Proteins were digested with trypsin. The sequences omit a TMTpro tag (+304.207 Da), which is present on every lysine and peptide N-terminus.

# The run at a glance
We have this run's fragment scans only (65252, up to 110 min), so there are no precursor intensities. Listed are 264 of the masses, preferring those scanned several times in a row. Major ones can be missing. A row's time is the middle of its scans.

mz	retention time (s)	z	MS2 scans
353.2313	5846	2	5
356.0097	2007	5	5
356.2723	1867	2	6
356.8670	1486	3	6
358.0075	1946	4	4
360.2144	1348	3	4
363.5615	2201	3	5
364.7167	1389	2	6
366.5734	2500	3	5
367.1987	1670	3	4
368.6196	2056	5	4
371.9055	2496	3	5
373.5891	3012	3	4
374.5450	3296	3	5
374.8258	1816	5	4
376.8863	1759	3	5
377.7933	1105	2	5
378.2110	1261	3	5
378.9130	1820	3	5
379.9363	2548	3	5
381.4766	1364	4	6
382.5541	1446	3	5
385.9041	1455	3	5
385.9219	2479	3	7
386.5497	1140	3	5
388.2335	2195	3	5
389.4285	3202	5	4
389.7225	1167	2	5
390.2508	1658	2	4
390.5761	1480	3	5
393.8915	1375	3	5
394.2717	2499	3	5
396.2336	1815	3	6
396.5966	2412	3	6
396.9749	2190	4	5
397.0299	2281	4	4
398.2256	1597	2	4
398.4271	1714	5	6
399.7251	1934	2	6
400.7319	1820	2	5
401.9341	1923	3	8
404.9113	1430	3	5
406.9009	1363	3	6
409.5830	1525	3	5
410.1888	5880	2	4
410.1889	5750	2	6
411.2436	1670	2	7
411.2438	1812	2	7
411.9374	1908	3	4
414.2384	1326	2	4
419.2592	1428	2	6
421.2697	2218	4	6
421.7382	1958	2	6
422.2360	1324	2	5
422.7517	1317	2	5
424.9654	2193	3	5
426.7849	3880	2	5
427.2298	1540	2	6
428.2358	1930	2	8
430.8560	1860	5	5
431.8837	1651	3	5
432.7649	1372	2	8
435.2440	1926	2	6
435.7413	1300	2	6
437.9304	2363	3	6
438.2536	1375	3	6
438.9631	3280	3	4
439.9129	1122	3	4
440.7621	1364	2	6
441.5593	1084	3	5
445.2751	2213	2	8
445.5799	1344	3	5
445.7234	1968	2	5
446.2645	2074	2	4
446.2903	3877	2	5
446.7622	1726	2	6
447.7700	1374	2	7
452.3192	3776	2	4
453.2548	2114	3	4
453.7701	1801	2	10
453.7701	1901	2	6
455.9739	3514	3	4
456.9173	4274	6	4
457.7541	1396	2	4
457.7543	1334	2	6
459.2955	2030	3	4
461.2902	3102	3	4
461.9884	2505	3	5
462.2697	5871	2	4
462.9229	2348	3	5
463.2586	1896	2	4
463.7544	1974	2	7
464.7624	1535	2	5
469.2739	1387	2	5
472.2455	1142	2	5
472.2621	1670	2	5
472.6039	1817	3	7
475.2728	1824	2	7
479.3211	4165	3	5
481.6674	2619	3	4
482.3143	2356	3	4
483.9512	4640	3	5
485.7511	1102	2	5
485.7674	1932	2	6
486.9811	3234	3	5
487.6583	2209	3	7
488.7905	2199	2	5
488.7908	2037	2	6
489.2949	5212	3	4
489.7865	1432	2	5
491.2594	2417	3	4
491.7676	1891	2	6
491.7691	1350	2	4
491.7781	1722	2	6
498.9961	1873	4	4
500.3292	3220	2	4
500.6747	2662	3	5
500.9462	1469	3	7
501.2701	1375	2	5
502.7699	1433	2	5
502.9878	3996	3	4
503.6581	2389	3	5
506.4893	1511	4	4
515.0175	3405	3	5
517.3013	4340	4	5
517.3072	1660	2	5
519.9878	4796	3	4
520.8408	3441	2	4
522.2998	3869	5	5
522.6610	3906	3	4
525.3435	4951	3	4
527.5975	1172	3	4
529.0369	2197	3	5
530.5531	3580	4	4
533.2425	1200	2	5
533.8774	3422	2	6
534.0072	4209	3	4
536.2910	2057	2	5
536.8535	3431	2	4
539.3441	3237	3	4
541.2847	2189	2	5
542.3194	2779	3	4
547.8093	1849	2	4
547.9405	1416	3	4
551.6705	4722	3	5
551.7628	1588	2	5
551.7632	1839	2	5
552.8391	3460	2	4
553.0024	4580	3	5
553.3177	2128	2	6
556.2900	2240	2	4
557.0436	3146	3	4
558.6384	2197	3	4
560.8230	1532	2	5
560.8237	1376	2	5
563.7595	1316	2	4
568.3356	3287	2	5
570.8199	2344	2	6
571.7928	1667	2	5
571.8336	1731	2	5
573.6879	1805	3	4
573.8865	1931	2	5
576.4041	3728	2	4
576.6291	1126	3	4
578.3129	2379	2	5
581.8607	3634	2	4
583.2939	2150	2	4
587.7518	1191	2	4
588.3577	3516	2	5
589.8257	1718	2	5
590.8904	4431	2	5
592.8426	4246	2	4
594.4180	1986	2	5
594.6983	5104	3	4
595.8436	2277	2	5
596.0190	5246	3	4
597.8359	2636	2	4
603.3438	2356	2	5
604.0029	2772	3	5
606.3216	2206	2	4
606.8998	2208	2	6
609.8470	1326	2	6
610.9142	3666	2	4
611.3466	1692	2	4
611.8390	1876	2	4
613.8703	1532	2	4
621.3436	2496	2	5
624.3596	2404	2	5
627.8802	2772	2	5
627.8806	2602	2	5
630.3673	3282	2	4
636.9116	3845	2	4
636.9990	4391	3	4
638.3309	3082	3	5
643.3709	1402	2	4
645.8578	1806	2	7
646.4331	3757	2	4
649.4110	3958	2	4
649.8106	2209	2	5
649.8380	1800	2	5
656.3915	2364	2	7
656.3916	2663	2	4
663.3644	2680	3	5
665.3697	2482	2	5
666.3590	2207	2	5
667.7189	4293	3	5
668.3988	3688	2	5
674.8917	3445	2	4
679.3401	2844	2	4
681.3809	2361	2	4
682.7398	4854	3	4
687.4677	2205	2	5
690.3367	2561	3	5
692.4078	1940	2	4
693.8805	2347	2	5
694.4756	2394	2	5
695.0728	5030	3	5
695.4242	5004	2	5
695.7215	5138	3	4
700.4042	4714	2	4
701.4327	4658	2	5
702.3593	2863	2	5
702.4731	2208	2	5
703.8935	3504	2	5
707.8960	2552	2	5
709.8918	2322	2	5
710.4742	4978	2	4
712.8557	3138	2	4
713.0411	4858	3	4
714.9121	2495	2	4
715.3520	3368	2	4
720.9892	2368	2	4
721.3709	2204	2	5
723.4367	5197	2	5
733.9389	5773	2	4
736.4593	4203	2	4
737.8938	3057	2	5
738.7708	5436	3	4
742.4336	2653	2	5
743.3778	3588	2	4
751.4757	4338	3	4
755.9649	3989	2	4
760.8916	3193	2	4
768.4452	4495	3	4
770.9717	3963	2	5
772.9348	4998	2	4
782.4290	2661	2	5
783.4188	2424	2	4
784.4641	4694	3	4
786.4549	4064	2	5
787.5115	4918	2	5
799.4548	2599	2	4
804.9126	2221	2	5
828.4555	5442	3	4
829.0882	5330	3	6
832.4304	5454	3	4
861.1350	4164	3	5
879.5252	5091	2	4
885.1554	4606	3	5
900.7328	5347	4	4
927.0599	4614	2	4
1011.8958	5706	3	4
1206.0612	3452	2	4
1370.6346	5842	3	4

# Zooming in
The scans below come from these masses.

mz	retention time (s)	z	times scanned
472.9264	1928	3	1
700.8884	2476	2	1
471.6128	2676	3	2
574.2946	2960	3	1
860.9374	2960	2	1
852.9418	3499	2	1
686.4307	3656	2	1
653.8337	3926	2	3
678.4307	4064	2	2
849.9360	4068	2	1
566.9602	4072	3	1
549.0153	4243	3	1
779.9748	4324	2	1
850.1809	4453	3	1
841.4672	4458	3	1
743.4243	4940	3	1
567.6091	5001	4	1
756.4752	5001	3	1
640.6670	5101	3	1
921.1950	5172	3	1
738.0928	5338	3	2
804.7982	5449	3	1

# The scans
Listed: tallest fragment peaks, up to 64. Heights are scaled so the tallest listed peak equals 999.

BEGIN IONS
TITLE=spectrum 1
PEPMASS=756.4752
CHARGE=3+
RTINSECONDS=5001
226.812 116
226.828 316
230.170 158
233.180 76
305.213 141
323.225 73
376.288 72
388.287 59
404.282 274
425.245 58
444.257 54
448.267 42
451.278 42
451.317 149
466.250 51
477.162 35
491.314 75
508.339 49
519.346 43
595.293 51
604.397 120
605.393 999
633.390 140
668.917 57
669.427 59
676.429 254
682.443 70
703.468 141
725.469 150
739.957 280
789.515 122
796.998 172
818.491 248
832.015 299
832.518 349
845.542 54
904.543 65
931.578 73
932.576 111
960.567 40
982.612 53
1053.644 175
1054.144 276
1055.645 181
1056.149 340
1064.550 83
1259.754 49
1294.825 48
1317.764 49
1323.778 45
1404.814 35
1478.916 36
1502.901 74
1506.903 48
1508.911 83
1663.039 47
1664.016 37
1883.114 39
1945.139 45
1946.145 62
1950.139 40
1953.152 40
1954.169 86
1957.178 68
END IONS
Peptide call: VSLVDLKDLAPGK - 99%
Peaks accounted for: {"y(3)": 605.393, "y(10)^2": 832.518, "b(10)^2": 832.015, "b(8)^2": 739.957, "b(1)": 404.282, "y(4)": 676.429, "b(5)": 818.491, "y(8)^2": 725.469, "y(1)": 451.317, "tag ion": 305.213, "b(4)": 703.468, "y(5)": 789.515, "b(3)": 604.397, "y(12)^2": 932.576, "b(2)": 491.314, "b(6)": 931.578, "a(1)": 376.288, "b(7)^2": 682.443, "y(6)": 904.543, "y(7)^2": 668.917, "y(6)-NH3^2": 444.257, "y(2)": 508.339, "b(10)": 1663.039, "y(10)": 1664.016, "b(8)": 1478.916}

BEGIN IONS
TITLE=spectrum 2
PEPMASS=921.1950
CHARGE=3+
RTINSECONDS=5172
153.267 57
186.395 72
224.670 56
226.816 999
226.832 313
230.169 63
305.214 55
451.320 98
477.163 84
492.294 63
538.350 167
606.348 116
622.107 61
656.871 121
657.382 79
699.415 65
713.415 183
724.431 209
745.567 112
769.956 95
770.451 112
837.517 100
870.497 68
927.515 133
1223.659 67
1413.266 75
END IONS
Peptide call: MKDIDTLISNNALWSK - 99%
Peaks accounted for: {"y(3)": 724.431, "b(7)^2": 713.415, "y(2)": 538.350, "b(11)^2": 927.515, "b(6)^2": 656.871, "b(5)^2": 606.348, "b(8)^2+i": 770.451, "y(4)": 837.517, "y(1)": 451.320, "b(8)^2": 769.956, "b(10)^2": 870.497, "y(8)": 1223.659, "b(3)^2": 492.294, "tag ion": 305.214}

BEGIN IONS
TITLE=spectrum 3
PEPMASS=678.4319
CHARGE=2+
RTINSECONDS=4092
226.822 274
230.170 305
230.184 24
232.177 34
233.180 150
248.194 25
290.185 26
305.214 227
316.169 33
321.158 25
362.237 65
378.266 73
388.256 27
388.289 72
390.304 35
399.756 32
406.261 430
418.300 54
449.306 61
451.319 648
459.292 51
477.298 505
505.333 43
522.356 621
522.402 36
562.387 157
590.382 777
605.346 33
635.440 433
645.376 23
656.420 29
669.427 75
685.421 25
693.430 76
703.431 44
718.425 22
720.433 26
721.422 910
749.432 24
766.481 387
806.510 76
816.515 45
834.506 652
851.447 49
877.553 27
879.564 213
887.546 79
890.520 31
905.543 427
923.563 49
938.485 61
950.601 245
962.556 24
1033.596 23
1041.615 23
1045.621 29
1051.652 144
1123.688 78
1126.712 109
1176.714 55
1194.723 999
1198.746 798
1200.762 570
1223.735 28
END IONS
Peptide call: TALMLAK - 99%
Peaks accounted for: {"b(4)": 721.422, "b(3)": 590.382, "b(5)": 834.506, "y(1)": 451.319, "y(2)": 522.356, "b(2)": 477.298, "y(3)": 635.440, "b(1)": 406.261, "b(6)": 905.543, "y(4)": 766.481, "y(6)": 950.601, "tag ion": 305.214, "y(5)": 879.564, "a(3)": 562.387, "a(5)": 806.510, "a(4)": 693.430, "parent-H2O^2": 669.427, "a(1)": 378.266, "a(2)": 449.306, "b(2)-H2O": 459.292, "y(2)-NH3": 505.333, "internal ALM": 316.169, "a(6)": 877.553}

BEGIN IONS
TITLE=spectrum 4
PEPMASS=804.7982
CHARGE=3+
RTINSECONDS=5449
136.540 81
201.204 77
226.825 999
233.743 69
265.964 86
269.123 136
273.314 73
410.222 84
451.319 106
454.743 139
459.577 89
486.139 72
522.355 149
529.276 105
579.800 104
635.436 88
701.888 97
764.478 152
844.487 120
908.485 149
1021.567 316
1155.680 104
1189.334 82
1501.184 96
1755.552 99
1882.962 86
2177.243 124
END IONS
Peptide call: M(ox)NLSAALPGNLFVELAK - 90%
Peaks accounted for: {"b(7)": 1021.567, "y(4)": 764.478, "b(6)": 908.485, "y(2)": 522.355, "internal PGN": 269.123, "b(6)-CH4SO": 844.487, "y(1)": 451.319, "internal PGNLF": 529.276, "y(3)": 635.436}

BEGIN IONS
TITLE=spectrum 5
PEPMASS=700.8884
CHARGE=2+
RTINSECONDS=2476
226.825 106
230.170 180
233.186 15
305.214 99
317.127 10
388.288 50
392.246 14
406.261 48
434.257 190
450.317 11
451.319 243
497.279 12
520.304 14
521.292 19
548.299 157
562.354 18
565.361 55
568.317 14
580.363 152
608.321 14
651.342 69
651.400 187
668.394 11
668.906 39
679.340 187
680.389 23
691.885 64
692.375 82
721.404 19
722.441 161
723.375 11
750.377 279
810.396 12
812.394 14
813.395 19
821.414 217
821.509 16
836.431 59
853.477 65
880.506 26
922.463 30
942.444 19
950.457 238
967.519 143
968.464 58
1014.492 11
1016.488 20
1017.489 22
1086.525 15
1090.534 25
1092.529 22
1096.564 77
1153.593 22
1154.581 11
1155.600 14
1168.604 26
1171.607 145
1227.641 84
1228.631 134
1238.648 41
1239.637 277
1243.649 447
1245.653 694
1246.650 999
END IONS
Peptide call: ENMAAEK - 99%
Peaks accounted for: {"b(4)": 750.377, "y(1)": 451.319, "b(6)": 950.457, "b(5)": 821.414, "b(1)": 434.257, "y(3)": 651.400, "b(3)": 679.340, "y(4)": 722.441, "b(2)": 548.299, "y(2)": 580.363, "y(6)": 967.519, "tag ion": 305.214, "parent-NH3^2": 692.375, "a(3)": 651.342, "y(5)": 853.477, "parent-H2O^2": 691.885, "a(1)": 406.261, "a(6)": 922.463, "y(2)-H2O": 562.354, "a(2)": 520.304, "internal NMA": 317.127}

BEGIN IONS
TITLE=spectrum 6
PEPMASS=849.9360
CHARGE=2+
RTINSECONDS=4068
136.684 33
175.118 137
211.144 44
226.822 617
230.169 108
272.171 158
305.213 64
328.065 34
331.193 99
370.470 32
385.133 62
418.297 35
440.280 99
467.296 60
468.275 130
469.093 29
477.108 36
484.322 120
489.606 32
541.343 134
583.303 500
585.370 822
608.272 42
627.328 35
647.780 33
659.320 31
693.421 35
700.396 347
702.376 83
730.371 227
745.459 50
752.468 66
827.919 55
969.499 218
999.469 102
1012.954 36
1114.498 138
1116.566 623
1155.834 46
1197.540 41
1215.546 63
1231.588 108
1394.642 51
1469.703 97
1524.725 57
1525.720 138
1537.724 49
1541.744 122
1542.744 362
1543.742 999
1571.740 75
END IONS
Peptide call: YDFPGDDTPIVR - 99%
Peaks accounted for: {"y(5)": 585.370, "y(10)": 1116.566, "b(2)": 583.303, "y(6)": 700.396, "b(3)": 730.371, "y(9)": 969.499, "b(7)": 1114.498, "y(1)": 175.118, "b(1)": 468.275, "y(4)": 484.322, "y(11)": 1231.588, "b(6)": 999.469, "a(1)": 440.280, "a(3)": 702.376, "tag ion": 305.213, "b(8)": 1215.546, "internal PGDD": 385.133, "y(4)-NH3": 467.296, "internal PI": 211.144, "b(8)-H2O": 1197.540}

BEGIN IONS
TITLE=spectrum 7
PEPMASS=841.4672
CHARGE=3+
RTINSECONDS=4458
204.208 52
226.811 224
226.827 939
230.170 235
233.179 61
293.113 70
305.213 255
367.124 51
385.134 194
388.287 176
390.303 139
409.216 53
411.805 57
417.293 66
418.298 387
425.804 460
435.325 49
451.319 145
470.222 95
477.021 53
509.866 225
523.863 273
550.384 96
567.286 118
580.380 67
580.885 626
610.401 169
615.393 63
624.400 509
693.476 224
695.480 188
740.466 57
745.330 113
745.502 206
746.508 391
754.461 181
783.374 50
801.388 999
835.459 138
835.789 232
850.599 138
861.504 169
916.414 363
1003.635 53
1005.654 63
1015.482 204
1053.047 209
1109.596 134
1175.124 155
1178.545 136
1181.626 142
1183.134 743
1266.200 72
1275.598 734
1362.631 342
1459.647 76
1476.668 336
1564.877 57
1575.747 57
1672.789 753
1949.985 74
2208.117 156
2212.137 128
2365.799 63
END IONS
Peptide call: LKPVNSPYVDSFGTFSR - 99%
Peaks accounted for: {"y(7)": 801.388, "y(15)": 1672.789, "y(11)": 1275.598, "b(5)^2": 580.885, "b(6)^2": 624.400, "b(2)^2": 425.804, "b(1)": 418.298, "y(8)": 916.414, "y(12)": 1362.631, "y(13)": 1476.668, "b(4)^2": 523.863, "tag ion": 305.213, "parent-NH3^3": 835.789, "y(16)^2": 1053.047, "y(9)": 1015.482, "b(8)^2": 754.461, "b(10)^2": 861.504, "a(1)": 390.303, "b(2)": 850.599, "parent-H2O^3": 835.459, "y(10)": 1178.545, "y(5)": 567.286, "y(13)-NH3": 1459.647, "b(2)-NH3^2": 417.293, "b(6)-H2O^2": 615.393, "y(14)": 1575.747, "y(3)": 409.216, "y(7)-H2O": 783.374}

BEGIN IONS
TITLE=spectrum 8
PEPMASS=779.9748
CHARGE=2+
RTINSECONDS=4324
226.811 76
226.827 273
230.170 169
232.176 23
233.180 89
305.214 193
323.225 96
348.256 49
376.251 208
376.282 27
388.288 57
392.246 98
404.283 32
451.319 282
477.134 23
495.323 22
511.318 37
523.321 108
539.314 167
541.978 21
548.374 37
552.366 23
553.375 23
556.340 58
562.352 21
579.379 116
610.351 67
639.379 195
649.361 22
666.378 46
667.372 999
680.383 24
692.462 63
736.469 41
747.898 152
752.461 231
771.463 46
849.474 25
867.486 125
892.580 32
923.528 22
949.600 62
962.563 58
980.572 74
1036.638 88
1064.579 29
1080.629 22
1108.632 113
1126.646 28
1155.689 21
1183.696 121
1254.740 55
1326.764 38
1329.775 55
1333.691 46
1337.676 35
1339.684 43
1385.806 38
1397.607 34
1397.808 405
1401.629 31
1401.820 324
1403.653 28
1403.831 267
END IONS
Peptide call: AFSGLSLQK - 99%
Peaks accounted for: {"b(4)": 667.372, "y(1)": 451.319, "b(1)": 376.251, "a(4)": 639.379, "tag ion": 305.214, "b(6)": 867.486, "y(8)": 1183.696, "y(2)": 579.379, "b(8)": 1108.632, "b(2)": 523.321, "y(7)": 1036.638, "b(7)": 980.572, "b(3)": 610.351, "y(3)": 692.462, "y(6)": 949.600, "b(7)-H2O": 962.563, "a(1)": 348.256, "parent-NH3^2": 771.463, "y(5)": 892.580, "b(6)-H2O": 849.474, "b(4)-H2O": 649.361, "a(8)": 1080.629, "a(2)": 495.323, "y(2)-NH3": 562.352}

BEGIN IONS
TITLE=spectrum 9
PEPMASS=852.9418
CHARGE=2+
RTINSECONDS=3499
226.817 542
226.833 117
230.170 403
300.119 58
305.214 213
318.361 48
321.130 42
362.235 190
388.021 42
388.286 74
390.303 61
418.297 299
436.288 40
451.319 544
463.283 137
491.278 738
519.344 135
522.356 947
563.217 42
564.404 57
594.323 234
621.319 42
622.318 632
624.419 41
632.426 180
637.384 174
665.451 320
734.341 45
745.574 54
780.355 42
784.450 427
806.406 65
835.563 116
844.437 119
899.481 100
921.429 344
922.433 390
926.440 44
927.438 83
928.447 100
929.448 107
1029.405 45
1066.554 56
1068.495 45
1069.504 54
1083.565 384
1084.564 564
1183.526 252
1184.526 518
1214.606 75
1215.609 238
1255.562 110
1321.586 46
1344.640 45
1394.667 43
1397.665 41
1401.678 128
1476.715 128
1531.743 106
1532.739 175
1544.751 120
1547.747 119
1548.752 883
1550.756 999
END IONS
Peptide call: GEMPSDFDAK - 99%
Peaks accounted for: {"y(2)": 522.356, "b(2)": 491.278, "b(3)": 622.318, "y(1)": 451.319, "y(4)": 784.450, "b(6)+i": 922.433, "y(7)": 1083.565, "b(6)": 921.429, "b(8)": 1183.526, "a(3)": 594.323, "tag ion": 305.214, "b(1)": 362.235, "y(3)": 637.384, "a(2)": 463.283, "y(5)": 899.481, "y(8)": 1214.606, "b(5)": 806.406, "internal PSD": 300.119, "b(7)+i": 1069.504, "b(7)": 1068.495}

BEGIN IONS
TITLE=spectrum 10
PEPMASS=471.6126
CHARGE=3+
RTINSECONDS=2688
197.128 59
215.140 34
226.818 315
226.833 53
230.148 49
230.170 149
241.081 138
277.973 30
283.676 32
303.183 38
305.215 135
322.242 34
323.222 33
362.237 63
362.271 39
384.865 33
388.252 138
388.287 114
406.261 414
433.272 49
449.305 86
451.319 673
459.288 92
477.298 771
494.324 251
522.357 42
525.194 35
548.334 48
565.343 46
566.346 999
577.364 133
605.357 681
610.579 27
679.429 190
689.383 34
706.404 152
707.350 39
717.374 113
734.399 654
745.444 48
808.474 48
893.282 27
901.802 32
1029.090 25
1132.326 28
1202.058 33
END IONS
Peptide call: TAQELDK - 99%
Peaks accounted for: {"y(2)": 566.346, "b(2)": 477.298, "b(3)": 605.357, "y(1)": 451.319, "b(4)": 734.399, "b(1)": 406.261, "y(3)": 679.429, "a(4)": 706.404, "tag ion": 305.215, "a(3)": 577.364, "b(4)-NH3": 717.374, "b(2)-H2O": 459.288, "a(2)": 449.305, "y(2)-H2O": 548.334, "y(4)": 808.474, "y(2)^2": 283.676}

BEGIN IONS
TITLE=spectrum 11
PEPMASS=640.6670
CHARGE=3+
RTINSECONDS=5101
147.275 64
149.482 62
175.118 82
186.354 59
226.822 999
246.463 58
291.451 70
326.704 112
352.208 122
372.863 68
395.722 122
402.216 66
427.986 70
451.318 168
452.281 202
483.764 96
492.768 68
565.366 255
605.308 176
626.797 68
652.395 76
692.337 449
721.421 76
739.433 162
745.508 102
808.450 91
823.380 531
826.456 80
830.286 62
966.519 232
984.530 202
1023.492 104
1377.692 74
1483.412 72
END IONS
Peptide call: FLSSSASIMSGEMLR - 99%
Peaks accounted for: {"y(7)": 823.380, "y(6)": 692.337, "b(2)": 565.366, "b(7)-H2O": 966.519, "b(7)": 984.530, "b(1)": 452.281, "y(5)": 605.308, "b(4)": 739.433, "y(9)": 1023.492, "b(5)-H2O": 808.450, "y(1)": 175.118, "b(5)": 826.456, "b(3)": 652.395, "b(4)-H2O": 721.421, "y(3)-NH3": 402.216}

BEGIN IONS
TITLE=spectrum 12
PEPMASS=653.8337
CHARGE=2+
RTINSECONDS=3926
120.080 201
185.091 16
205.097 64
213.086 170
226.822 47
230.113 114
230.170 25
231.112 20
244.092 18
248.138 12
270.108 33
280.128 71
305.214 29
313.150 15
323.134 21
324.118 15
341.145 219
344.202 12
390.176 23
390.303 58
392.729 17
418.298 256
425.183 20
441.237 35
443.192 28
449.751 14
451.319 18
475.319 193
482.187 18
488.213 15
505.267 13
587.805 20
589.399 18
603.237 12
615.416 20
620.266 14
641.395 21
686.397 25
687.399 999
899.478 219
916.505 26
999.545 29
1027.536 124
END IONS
Peptide call: LGPDPDQFGG - 99%
Peaks accounted for: {"b(4)": 687.399, "b(1)": 418.298, "internal PDQ": 341.145, "b(6)": 899.478, "immonium F": 120.080, "b(2)": 475.319, "internal PD": 213.086, "b(7)": 1027.536, "y(3)": 280.128, "internal FG": 205.097, "a(1)": 390.303, "internal GPD": 270.108, "tag ion": 305.214, "a(7)": 999.545, "y(4)-H2O": 390.176, "internal DQ": 244.092, "internal PD-CO": 185.091, "internal PDQF": 488.213, "y(6)": 620.266, "y(6)-NH3": 603.237}

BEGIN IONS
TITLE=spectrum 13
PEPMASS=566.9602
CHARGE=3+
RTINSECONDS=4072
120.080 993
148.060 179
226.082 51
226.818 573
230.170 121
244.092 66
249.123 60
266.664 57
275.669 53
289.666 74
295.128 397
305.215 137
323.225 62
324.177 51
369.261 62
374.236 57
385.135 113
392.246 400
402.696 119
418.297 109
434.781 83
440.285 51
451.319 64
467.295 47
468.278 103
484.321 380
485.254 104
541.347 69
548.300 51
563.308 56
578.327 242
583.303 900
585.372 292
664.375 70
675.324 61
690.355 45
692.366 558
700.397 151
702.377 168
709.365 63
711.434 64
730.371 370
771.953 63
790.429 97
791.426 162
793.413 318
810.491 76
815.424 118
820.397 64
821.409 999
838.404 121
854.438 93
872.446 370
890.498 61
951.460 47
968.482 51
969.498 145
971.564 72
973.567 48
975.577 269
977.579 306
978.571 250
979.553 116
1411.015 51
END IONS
The same neutral mass as scan 6, in a different charge state and at about the same time. The peaks in common include that scan's b(1), b(2), b(3), y(4), y(5), y(6) and y(9).
Peptide call: YDFPGDDTPIVR - 99%
Peaks accounted for: {"immonium F": 120.080, "b(2)": 583.303, "y(4)": 484.321, "b(3)": 730.371, "y(8)": 872.446, "y(5)": 585.372, "a(3)": 702.377, "y(6)": 700.397, "y(9)": 969.498, "tag ion": 305.215, "y(7)": 815.424, "internal PGDD": 385.135, "y(9)^2": 485.254, "b(1)": 468.278, "y(8)-H2O": 854.438, "y(3)-H2O": 369.261, "a(1)": 440.285, "y(4)-NH3": 467.295}

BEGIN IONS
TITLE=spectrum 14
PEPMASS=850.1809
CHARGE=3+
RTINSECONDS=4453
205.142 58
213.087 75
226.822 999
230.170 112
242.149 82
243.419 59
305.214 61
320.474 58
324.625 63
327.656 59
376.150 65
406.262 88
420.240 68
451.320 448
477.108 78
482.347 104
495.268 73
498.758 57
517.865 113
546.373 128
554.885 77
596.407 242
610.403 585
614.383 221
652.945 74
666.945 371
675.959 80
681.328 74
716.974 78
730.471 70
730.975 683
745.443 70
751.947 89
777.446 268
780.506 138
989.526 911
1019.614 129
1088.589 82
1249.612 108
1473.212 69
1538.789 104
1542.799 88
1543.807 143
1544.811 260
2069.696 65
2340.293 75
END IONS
Peptide call: KIIAGQIQVPDYYK - 99%
Peaks accounted for: {"y(5)": 989.526, "b(8)^2": 730.975, "b(6)^2": 610.403, "y(1)": 451.320, "b(7)^2": 666.945, "y(3)": 777.446, "y(2)": 614.383, "b(9)^2": 780.506, "b(5)^2": 546.373, "b(4)^2": 517.865, "b(3)^2": 482.347, "y(6)": 1088.589, "internal QI": 242.149, "internal PD": 213.087, "y(5)^2": 495.268, "internal PDY": 376.150, "tag ion": 305.214}

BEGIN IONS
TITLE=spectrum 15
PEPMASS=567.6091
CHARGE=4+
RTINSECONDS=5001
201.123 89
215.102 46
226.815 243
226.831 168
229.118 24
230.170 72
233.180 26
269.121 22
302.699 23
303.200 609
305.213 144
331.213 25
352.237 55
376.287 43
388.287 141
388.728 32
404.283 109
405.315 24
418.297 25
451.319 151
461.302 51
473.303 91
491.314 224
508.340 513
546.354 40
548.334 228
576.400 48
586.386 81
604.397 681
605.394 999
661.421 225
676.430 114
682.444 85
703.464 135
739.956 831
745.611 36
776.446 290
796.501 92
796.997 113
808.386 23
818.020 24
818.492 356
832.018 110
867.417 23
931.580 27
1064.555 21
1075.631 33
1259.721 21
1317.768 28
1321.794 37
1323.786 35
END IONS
The same neutral mass as scan 1, at another charge and at about the same time. Recurring here: that scan's b(6), b(7)^2, b(8)^2, b(10)^2, y(1), y(2), y(3) and y(4).
Peptide call: VSLVDLKDLAPGK - 99%
Peaks accounted for: {"y(3)": 605.394, "b(8)^2": 739.956, "b(3)": 604.397, "y(3)^2": 303.200, "y(2)": 508.340, "b(5)": 818.492, "internal DLKD": 776.446, "internal KD": 548.334, "internal DLK": 661.421, "b(2)": 491.314, "y(1)": 451.319, "tag ion": 305.213, "b(4)": 703.464, "y(4)": 676.430, "b(9)^2+i": 796.997, "b(10)^2": 832.018, "b(1)": 404.283, "b(9)^2": 796.501, "b(2)-H2O": 473.303, "internal SL": 201.123, "b(7)^2": 682.444, "b(3)-H2O": 586.386, "a(3)": 576.400, "internal VD": 215.102, "a(1)": 376.287, "b(6)": 931.580, "internal DL": 229.118}

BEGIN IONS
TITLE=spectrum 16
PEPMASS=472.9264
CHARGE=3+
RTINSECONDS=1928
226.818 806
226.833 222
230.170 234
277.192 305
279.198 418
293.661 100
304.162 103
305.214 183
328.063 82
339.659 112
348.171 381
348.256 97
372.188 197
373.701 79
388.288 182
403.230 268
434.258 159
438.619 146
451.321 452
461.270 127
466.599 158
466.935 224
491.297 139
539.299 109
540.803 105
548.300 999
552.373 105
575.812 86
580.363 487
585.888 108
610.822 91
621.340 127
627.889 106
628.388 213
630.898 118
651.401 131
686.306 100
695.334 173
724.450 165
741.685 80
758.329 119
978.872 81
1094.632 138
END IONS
Compared with scan 5, the neutral mass is about 16.00 Da heavier. Recurring here: that scan's b(1), b(2), y(1), y(2) and y(3). Moved by the same mass: that scan's b(3) to 695.334.
Peptide call: ENM(ox)AAEK - 99%
Peaks accounted for: {"b(2)": 548.300, "y(2)": 580.363, "y(1)": 451.321, "tag ion": 305.214, "b(3)": 695.334, "b(1)": 434.258, "y(3)": 651.401}

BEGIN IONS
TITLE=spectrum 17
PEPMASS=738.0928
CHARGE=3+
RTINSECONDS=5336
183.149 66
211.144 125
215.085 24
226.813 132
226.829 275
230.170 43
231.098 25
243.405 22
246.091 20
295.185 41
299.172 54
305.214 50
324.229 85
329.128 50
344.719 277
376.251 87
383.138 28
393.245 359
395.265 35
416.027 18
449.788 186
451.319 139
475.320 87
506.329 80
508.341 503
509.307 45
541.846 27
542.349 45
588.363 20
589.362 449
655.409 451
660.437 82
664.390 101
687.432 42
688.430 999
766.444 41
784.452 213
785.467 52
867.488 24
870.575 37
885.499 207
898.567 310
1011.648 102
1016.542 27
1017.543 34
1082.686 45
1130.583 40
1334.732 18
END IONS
Peptide call: AVNVPLLANMTEFGK - 99%
Peaks accounted for: {"b(4)": 688.430, "y(2)": 508.341, "y(3)": 655.409, "b(3)": 589.362, "b(6)": 898.567, "y(4)": 784.452, "y(5)": 885.499, "y(1)": 451.319, "internal PL": 211.144, "b(7)": 1011.648, "b(2)": 475.320, "b(1)": 376.251, "internal PLL": 324.229, "a(4)": 660.437, "internal PL-CO": 183.149, "internal LAN": 299.172, "tag ion": 305.214, "internal PLLAN": 509.307, "b(8)": 1082.686, "y(4)-H2O": 766.444, "y(7)": 1130.583, "a(6)": 870.575, "internal PLLA": 395.265, "y(6)": 1016.542, "internal TE": 231.098, "y(5)-H2O": 867.488, "internal NM": 246.091}

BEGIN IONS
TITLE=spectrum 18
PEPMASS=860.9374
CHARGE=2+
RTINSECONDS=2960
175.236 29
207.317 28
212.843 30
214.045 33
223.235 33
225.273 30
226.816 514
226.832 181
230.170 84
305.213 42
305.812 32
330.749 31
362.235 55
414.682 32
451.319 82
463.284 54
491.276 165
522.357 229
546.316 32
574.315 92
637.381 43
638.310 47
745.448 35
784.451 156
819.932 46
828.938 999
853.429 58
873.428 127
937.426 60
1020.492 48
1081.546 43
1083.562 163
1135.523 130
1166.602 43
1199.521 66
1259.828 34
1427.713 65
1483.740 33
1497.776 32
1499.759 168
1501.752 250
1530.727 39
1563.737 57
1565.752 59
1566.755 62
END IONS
Compared with scan 9, the neutral mass is about 15.99 Da heavier. Recurring here: that scan's b(1), b(2), y(1), y(2), y(3), y(4) and y(7). Shifted by that mass: scan 9's b(3) to 638.310, b(6) to 937.426, b(8) to 1199.521.
Peptide call: GEM(ox)PSDFDAK - 99%
Peaks accounted for: {"parent-CH4SO^2": 828.938, "y(2)": 522.357, "b(2)": 491.276, "y(7)": 1083.562, "y(4)": 784.451, "b(8)-CH4SO": 1135.523, "b(6)-CH4SO": 873.428, "b(3)-CH4SO": 574.315, "y(1)": 451.319, "b(8)": 1199.521, "b(6)": 937.426, "b(1)": 362.235, "a(2)": 463.284, "b(7)-CH4SO": 1020.492, "b(3)": 638.310, "y(8)-CH4SO": 1166.602, "y(3)": 637.381, "tag ion": 305.213}

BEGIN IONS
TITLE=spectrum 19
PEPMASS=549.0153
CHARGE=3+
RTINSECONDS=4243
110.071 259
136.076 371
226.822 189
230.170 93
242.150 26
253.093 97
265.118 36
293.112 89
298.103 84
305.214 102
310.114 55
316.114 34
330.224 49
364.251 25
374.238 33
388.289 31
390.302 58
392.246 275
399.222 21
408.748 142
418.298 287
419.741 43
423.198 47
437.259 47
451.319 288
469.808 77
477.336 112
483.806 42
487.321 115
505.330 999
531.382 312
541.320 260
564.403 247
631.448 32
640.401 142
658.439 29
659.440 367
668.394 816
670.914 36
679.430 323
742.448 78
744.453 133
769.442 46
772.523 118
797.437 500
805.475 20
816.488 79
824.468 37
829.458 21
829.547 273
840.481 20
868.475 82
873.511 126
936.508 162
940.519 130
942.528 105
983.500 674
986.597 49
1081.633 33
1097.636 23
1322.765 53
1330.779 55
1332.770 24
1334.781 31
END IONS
Peptide call: LIQLGHDLK - 99%
Peaks accounted for: {"b(3)": 659.440, "y(3)": 679.430, "b(2)": 531.382, "y(1)": 451.319, "b(1)": 418.298, "b(5)": 829.547, "b(7)^2": 541.320, "immonium H": 110.071, "y(2)": 564.403, "y(4)^2": 408.748, "y(5)": 873.511, "b(4)": 772.523, "tag ion": 305.214, "y(4)": 816.488, "a(1)": 390.302, "internal GHD": 310.114, "y(6)": 986.597, "internal LGHD": 423.198, "y(5)^2": 437.259, "b(6)^2": 483.806, "b(7)": 1081.633, "a(3)": 631.448, "y(7)-NH3": 1097.636}

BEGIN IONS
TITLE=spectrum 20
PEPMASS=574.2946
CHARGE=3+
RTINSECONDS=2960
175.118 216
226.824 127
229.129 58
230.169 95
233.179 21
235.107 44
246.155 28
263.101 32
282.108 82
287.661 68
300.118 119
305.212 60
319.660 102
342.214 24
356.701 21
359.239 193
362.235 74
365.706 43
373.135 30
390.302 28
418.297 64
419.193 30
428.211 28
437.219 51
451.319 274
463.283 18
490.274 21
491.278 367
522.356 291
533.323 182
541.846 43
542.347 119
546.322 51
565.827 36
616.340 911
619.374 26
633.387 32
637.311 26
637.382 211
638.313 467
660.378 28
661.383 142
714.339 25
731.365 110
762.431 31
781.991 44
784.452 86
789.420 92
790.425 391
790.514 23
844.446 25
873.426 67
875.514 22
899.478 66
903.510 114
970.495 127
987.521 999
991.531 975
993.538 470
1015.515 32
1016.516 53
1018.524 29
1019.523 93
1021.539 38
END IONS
Same neutral mass as scan 18, at another charge and at about the same time. Shared peaks include that scan's b(1), b(2), b(3), y(1), y(2), y(3) and y(4).
Peptide call: GEM(ox)PSDFDAK - 99%
Peaks accounted for: {"b(3)": 638.313, "b(2)": 491.278, "y(2)": 522.356, "y(1)": 451.319, "y(3)": 637.382, "internal PSD": 300.118, "y(4)": 784.452, "internal PSD-H2O": 282.108, "b(1)": 362.235, "b(6)-CH4SO": 873.426, "y(5)": 899.478, "tag ion": 305.212, "y(3)-H2O": 619.374, "a(2)": 463.283}

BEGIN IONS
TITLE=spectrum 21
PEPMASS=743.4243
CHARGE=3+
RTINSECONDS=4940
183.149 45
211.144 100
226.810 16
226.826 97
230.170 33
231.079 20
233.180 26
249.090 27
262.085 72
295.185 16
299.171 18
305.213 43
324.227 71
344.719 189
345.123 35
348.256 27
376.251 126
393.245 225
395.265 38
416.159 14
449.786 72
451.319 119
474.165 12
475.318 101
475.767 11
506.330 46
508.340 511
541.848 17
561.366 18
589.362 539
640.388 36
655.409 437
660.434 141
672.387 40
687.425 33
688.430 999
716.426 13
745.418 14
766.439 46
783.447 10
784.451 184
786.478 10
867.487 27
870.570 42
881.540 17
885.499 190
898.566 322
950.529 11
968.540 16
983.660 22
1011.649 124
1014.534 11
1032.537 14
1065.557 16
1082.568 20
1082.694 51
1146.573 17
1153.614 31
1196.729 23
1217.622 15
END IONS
Against scan 17, the neutral mass is about 15.99 Da heavier. The peaks in common include that scan's b(6), b(7), b(8), y(1), y(2), y(3), y(4) and y(5). Shifted by that mass: scan 17's y(6) to 1032.537, y(7) to 1146.573.
Peptide call: AVNVPLLANM(ox)TEFGK - 99%
Peaks accounted for: {"b(4)": 688.430, "b(3)": 589.362, "y(2)": 508.340, "y(3)": 655.409, "b(6)": 898.566, "y(5)": 885.499, "y(4)": 784.451, "a(4)": 660.434, "b(1)": 376.251, "b(7)": 1011.649, "y(1)": 451.319, "b(2)": 475.318, "internal PL": 211.144, "internal NM(ox)": 262.085, "internal PLL": 324.227, "b(8)": 1082.694, "y(4)-H2O": 766.439, "internal PL-CO": 183.149, "tag ion": 305.213, "a(6)": 870.570, "internal PLLA": 395.265, "y(8)-CH4SO": 1153.614, "internal M(ox)T": 249.090, "y(5)-H2O": 867.487, "a(1)": 348.256, "b(9)": 1196.729, "a(7)": 983.660, "internal M(ox)T-H2O": 231.079, "a(3)": 561.366, "internal LAN": 299.171, "y(7)": 1146.573, "b(6)-NH3": 881.540, "y(6)-CH4SO": 968.540, "y(8)": 1217.622, "y(6)": 1032.537}

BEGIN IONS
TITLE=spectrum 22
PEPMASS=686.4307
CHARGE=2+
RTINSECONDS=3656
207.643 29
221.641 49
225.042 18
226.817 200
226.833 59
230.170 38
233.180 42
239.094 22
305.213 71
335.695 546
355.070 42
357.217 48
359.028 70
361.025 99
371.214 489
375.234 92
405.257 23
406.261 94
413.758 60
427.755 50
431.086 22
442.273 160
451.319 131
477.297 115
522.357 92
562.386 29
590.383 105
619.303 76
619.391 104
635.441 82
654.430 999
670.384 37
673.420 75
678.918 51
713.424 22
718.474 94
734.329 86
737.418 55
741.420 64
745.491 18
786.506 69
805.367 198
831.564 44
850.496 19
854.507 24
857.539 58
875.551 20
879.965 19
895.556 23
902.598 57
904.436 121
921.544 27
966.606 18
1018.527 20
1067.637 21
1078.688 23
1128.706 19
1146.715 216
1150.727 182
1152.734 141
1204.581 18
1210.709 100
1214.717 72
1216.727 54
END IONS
Compared with scan 3, the neutral mass is about 16.00 Da heavier. Shared peaks include that scan's b(1), b(2), b(3), y(1), y(2) and y(3). Shifted by that mass: that scan's b(4) to 737.418, b(5) to 850.496, b(6) to 921.544, y(5) to 895.556, y(6) to 966.606.
Peptide call: TALM(ox)LAK - 90%
Peaks accounted for: {"parent-CH4SO^2": 654.430, "y(1)": 451.319, "b(2)": 477.297, "b(3)": 590.383, "y(4)-CH4SO": 718.474, "b(1)": 406.261, "y(2)": 522.357, "y(3)": 635.441, "b(4)-CH4SO": 673.420, "tag ion": 305.213, "b(5)-CH4SO": 786.506, "b(6)-CH4SO": 857.539, "y(6)-CH4SO": 902.598, "b(4)": 737.418, "y(5)-CH4SO": 831.564, "a(3)": 562.386, "b(6)": 921.544, "y(5)": 895.556, "b(5)": 850.496, "y(6)": 966.606}

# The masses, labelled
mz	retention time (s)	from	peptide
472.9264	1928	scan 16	ENM(ox)AAEK
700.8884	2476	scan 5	ENMAAEK
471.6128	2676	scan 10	TAQELDK
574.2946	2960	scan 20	GEM(ox)PSDFDAK
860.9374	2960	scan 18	GEM(ox)PSDFDAK
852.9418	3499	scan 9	GEMPSDFDAK
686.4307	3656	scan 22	TALM(ox)LAK
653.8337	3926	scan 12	LGPDPDQFGG
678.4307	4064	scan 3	TALMLAK
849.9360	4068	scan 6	YDFPGDDTPIVR
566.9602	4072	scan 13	YDFPGDDTPIVR
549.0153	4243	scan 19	LIQLGHDLK
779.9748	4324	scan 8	AFSGLSLQK
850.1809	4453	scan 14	KIIAGQIQVPDYYK
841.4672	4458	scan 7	LKPVNSPYVDSFGTFSR
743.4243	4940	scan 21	AVNVPLLANM(ox)TEFGK
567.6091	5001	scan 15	VSLVDLKDLAPGK
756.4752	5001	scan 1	VSLVDLKDLAPGK
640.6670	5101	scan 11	FLSSSASIMSGEMLR
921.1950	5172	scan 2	MKDIDTLISNNALWSK
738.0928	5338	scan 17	AVNVPLLANMTEFGK
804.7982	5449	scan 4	M(ox)NLSAALPGNLFVELAK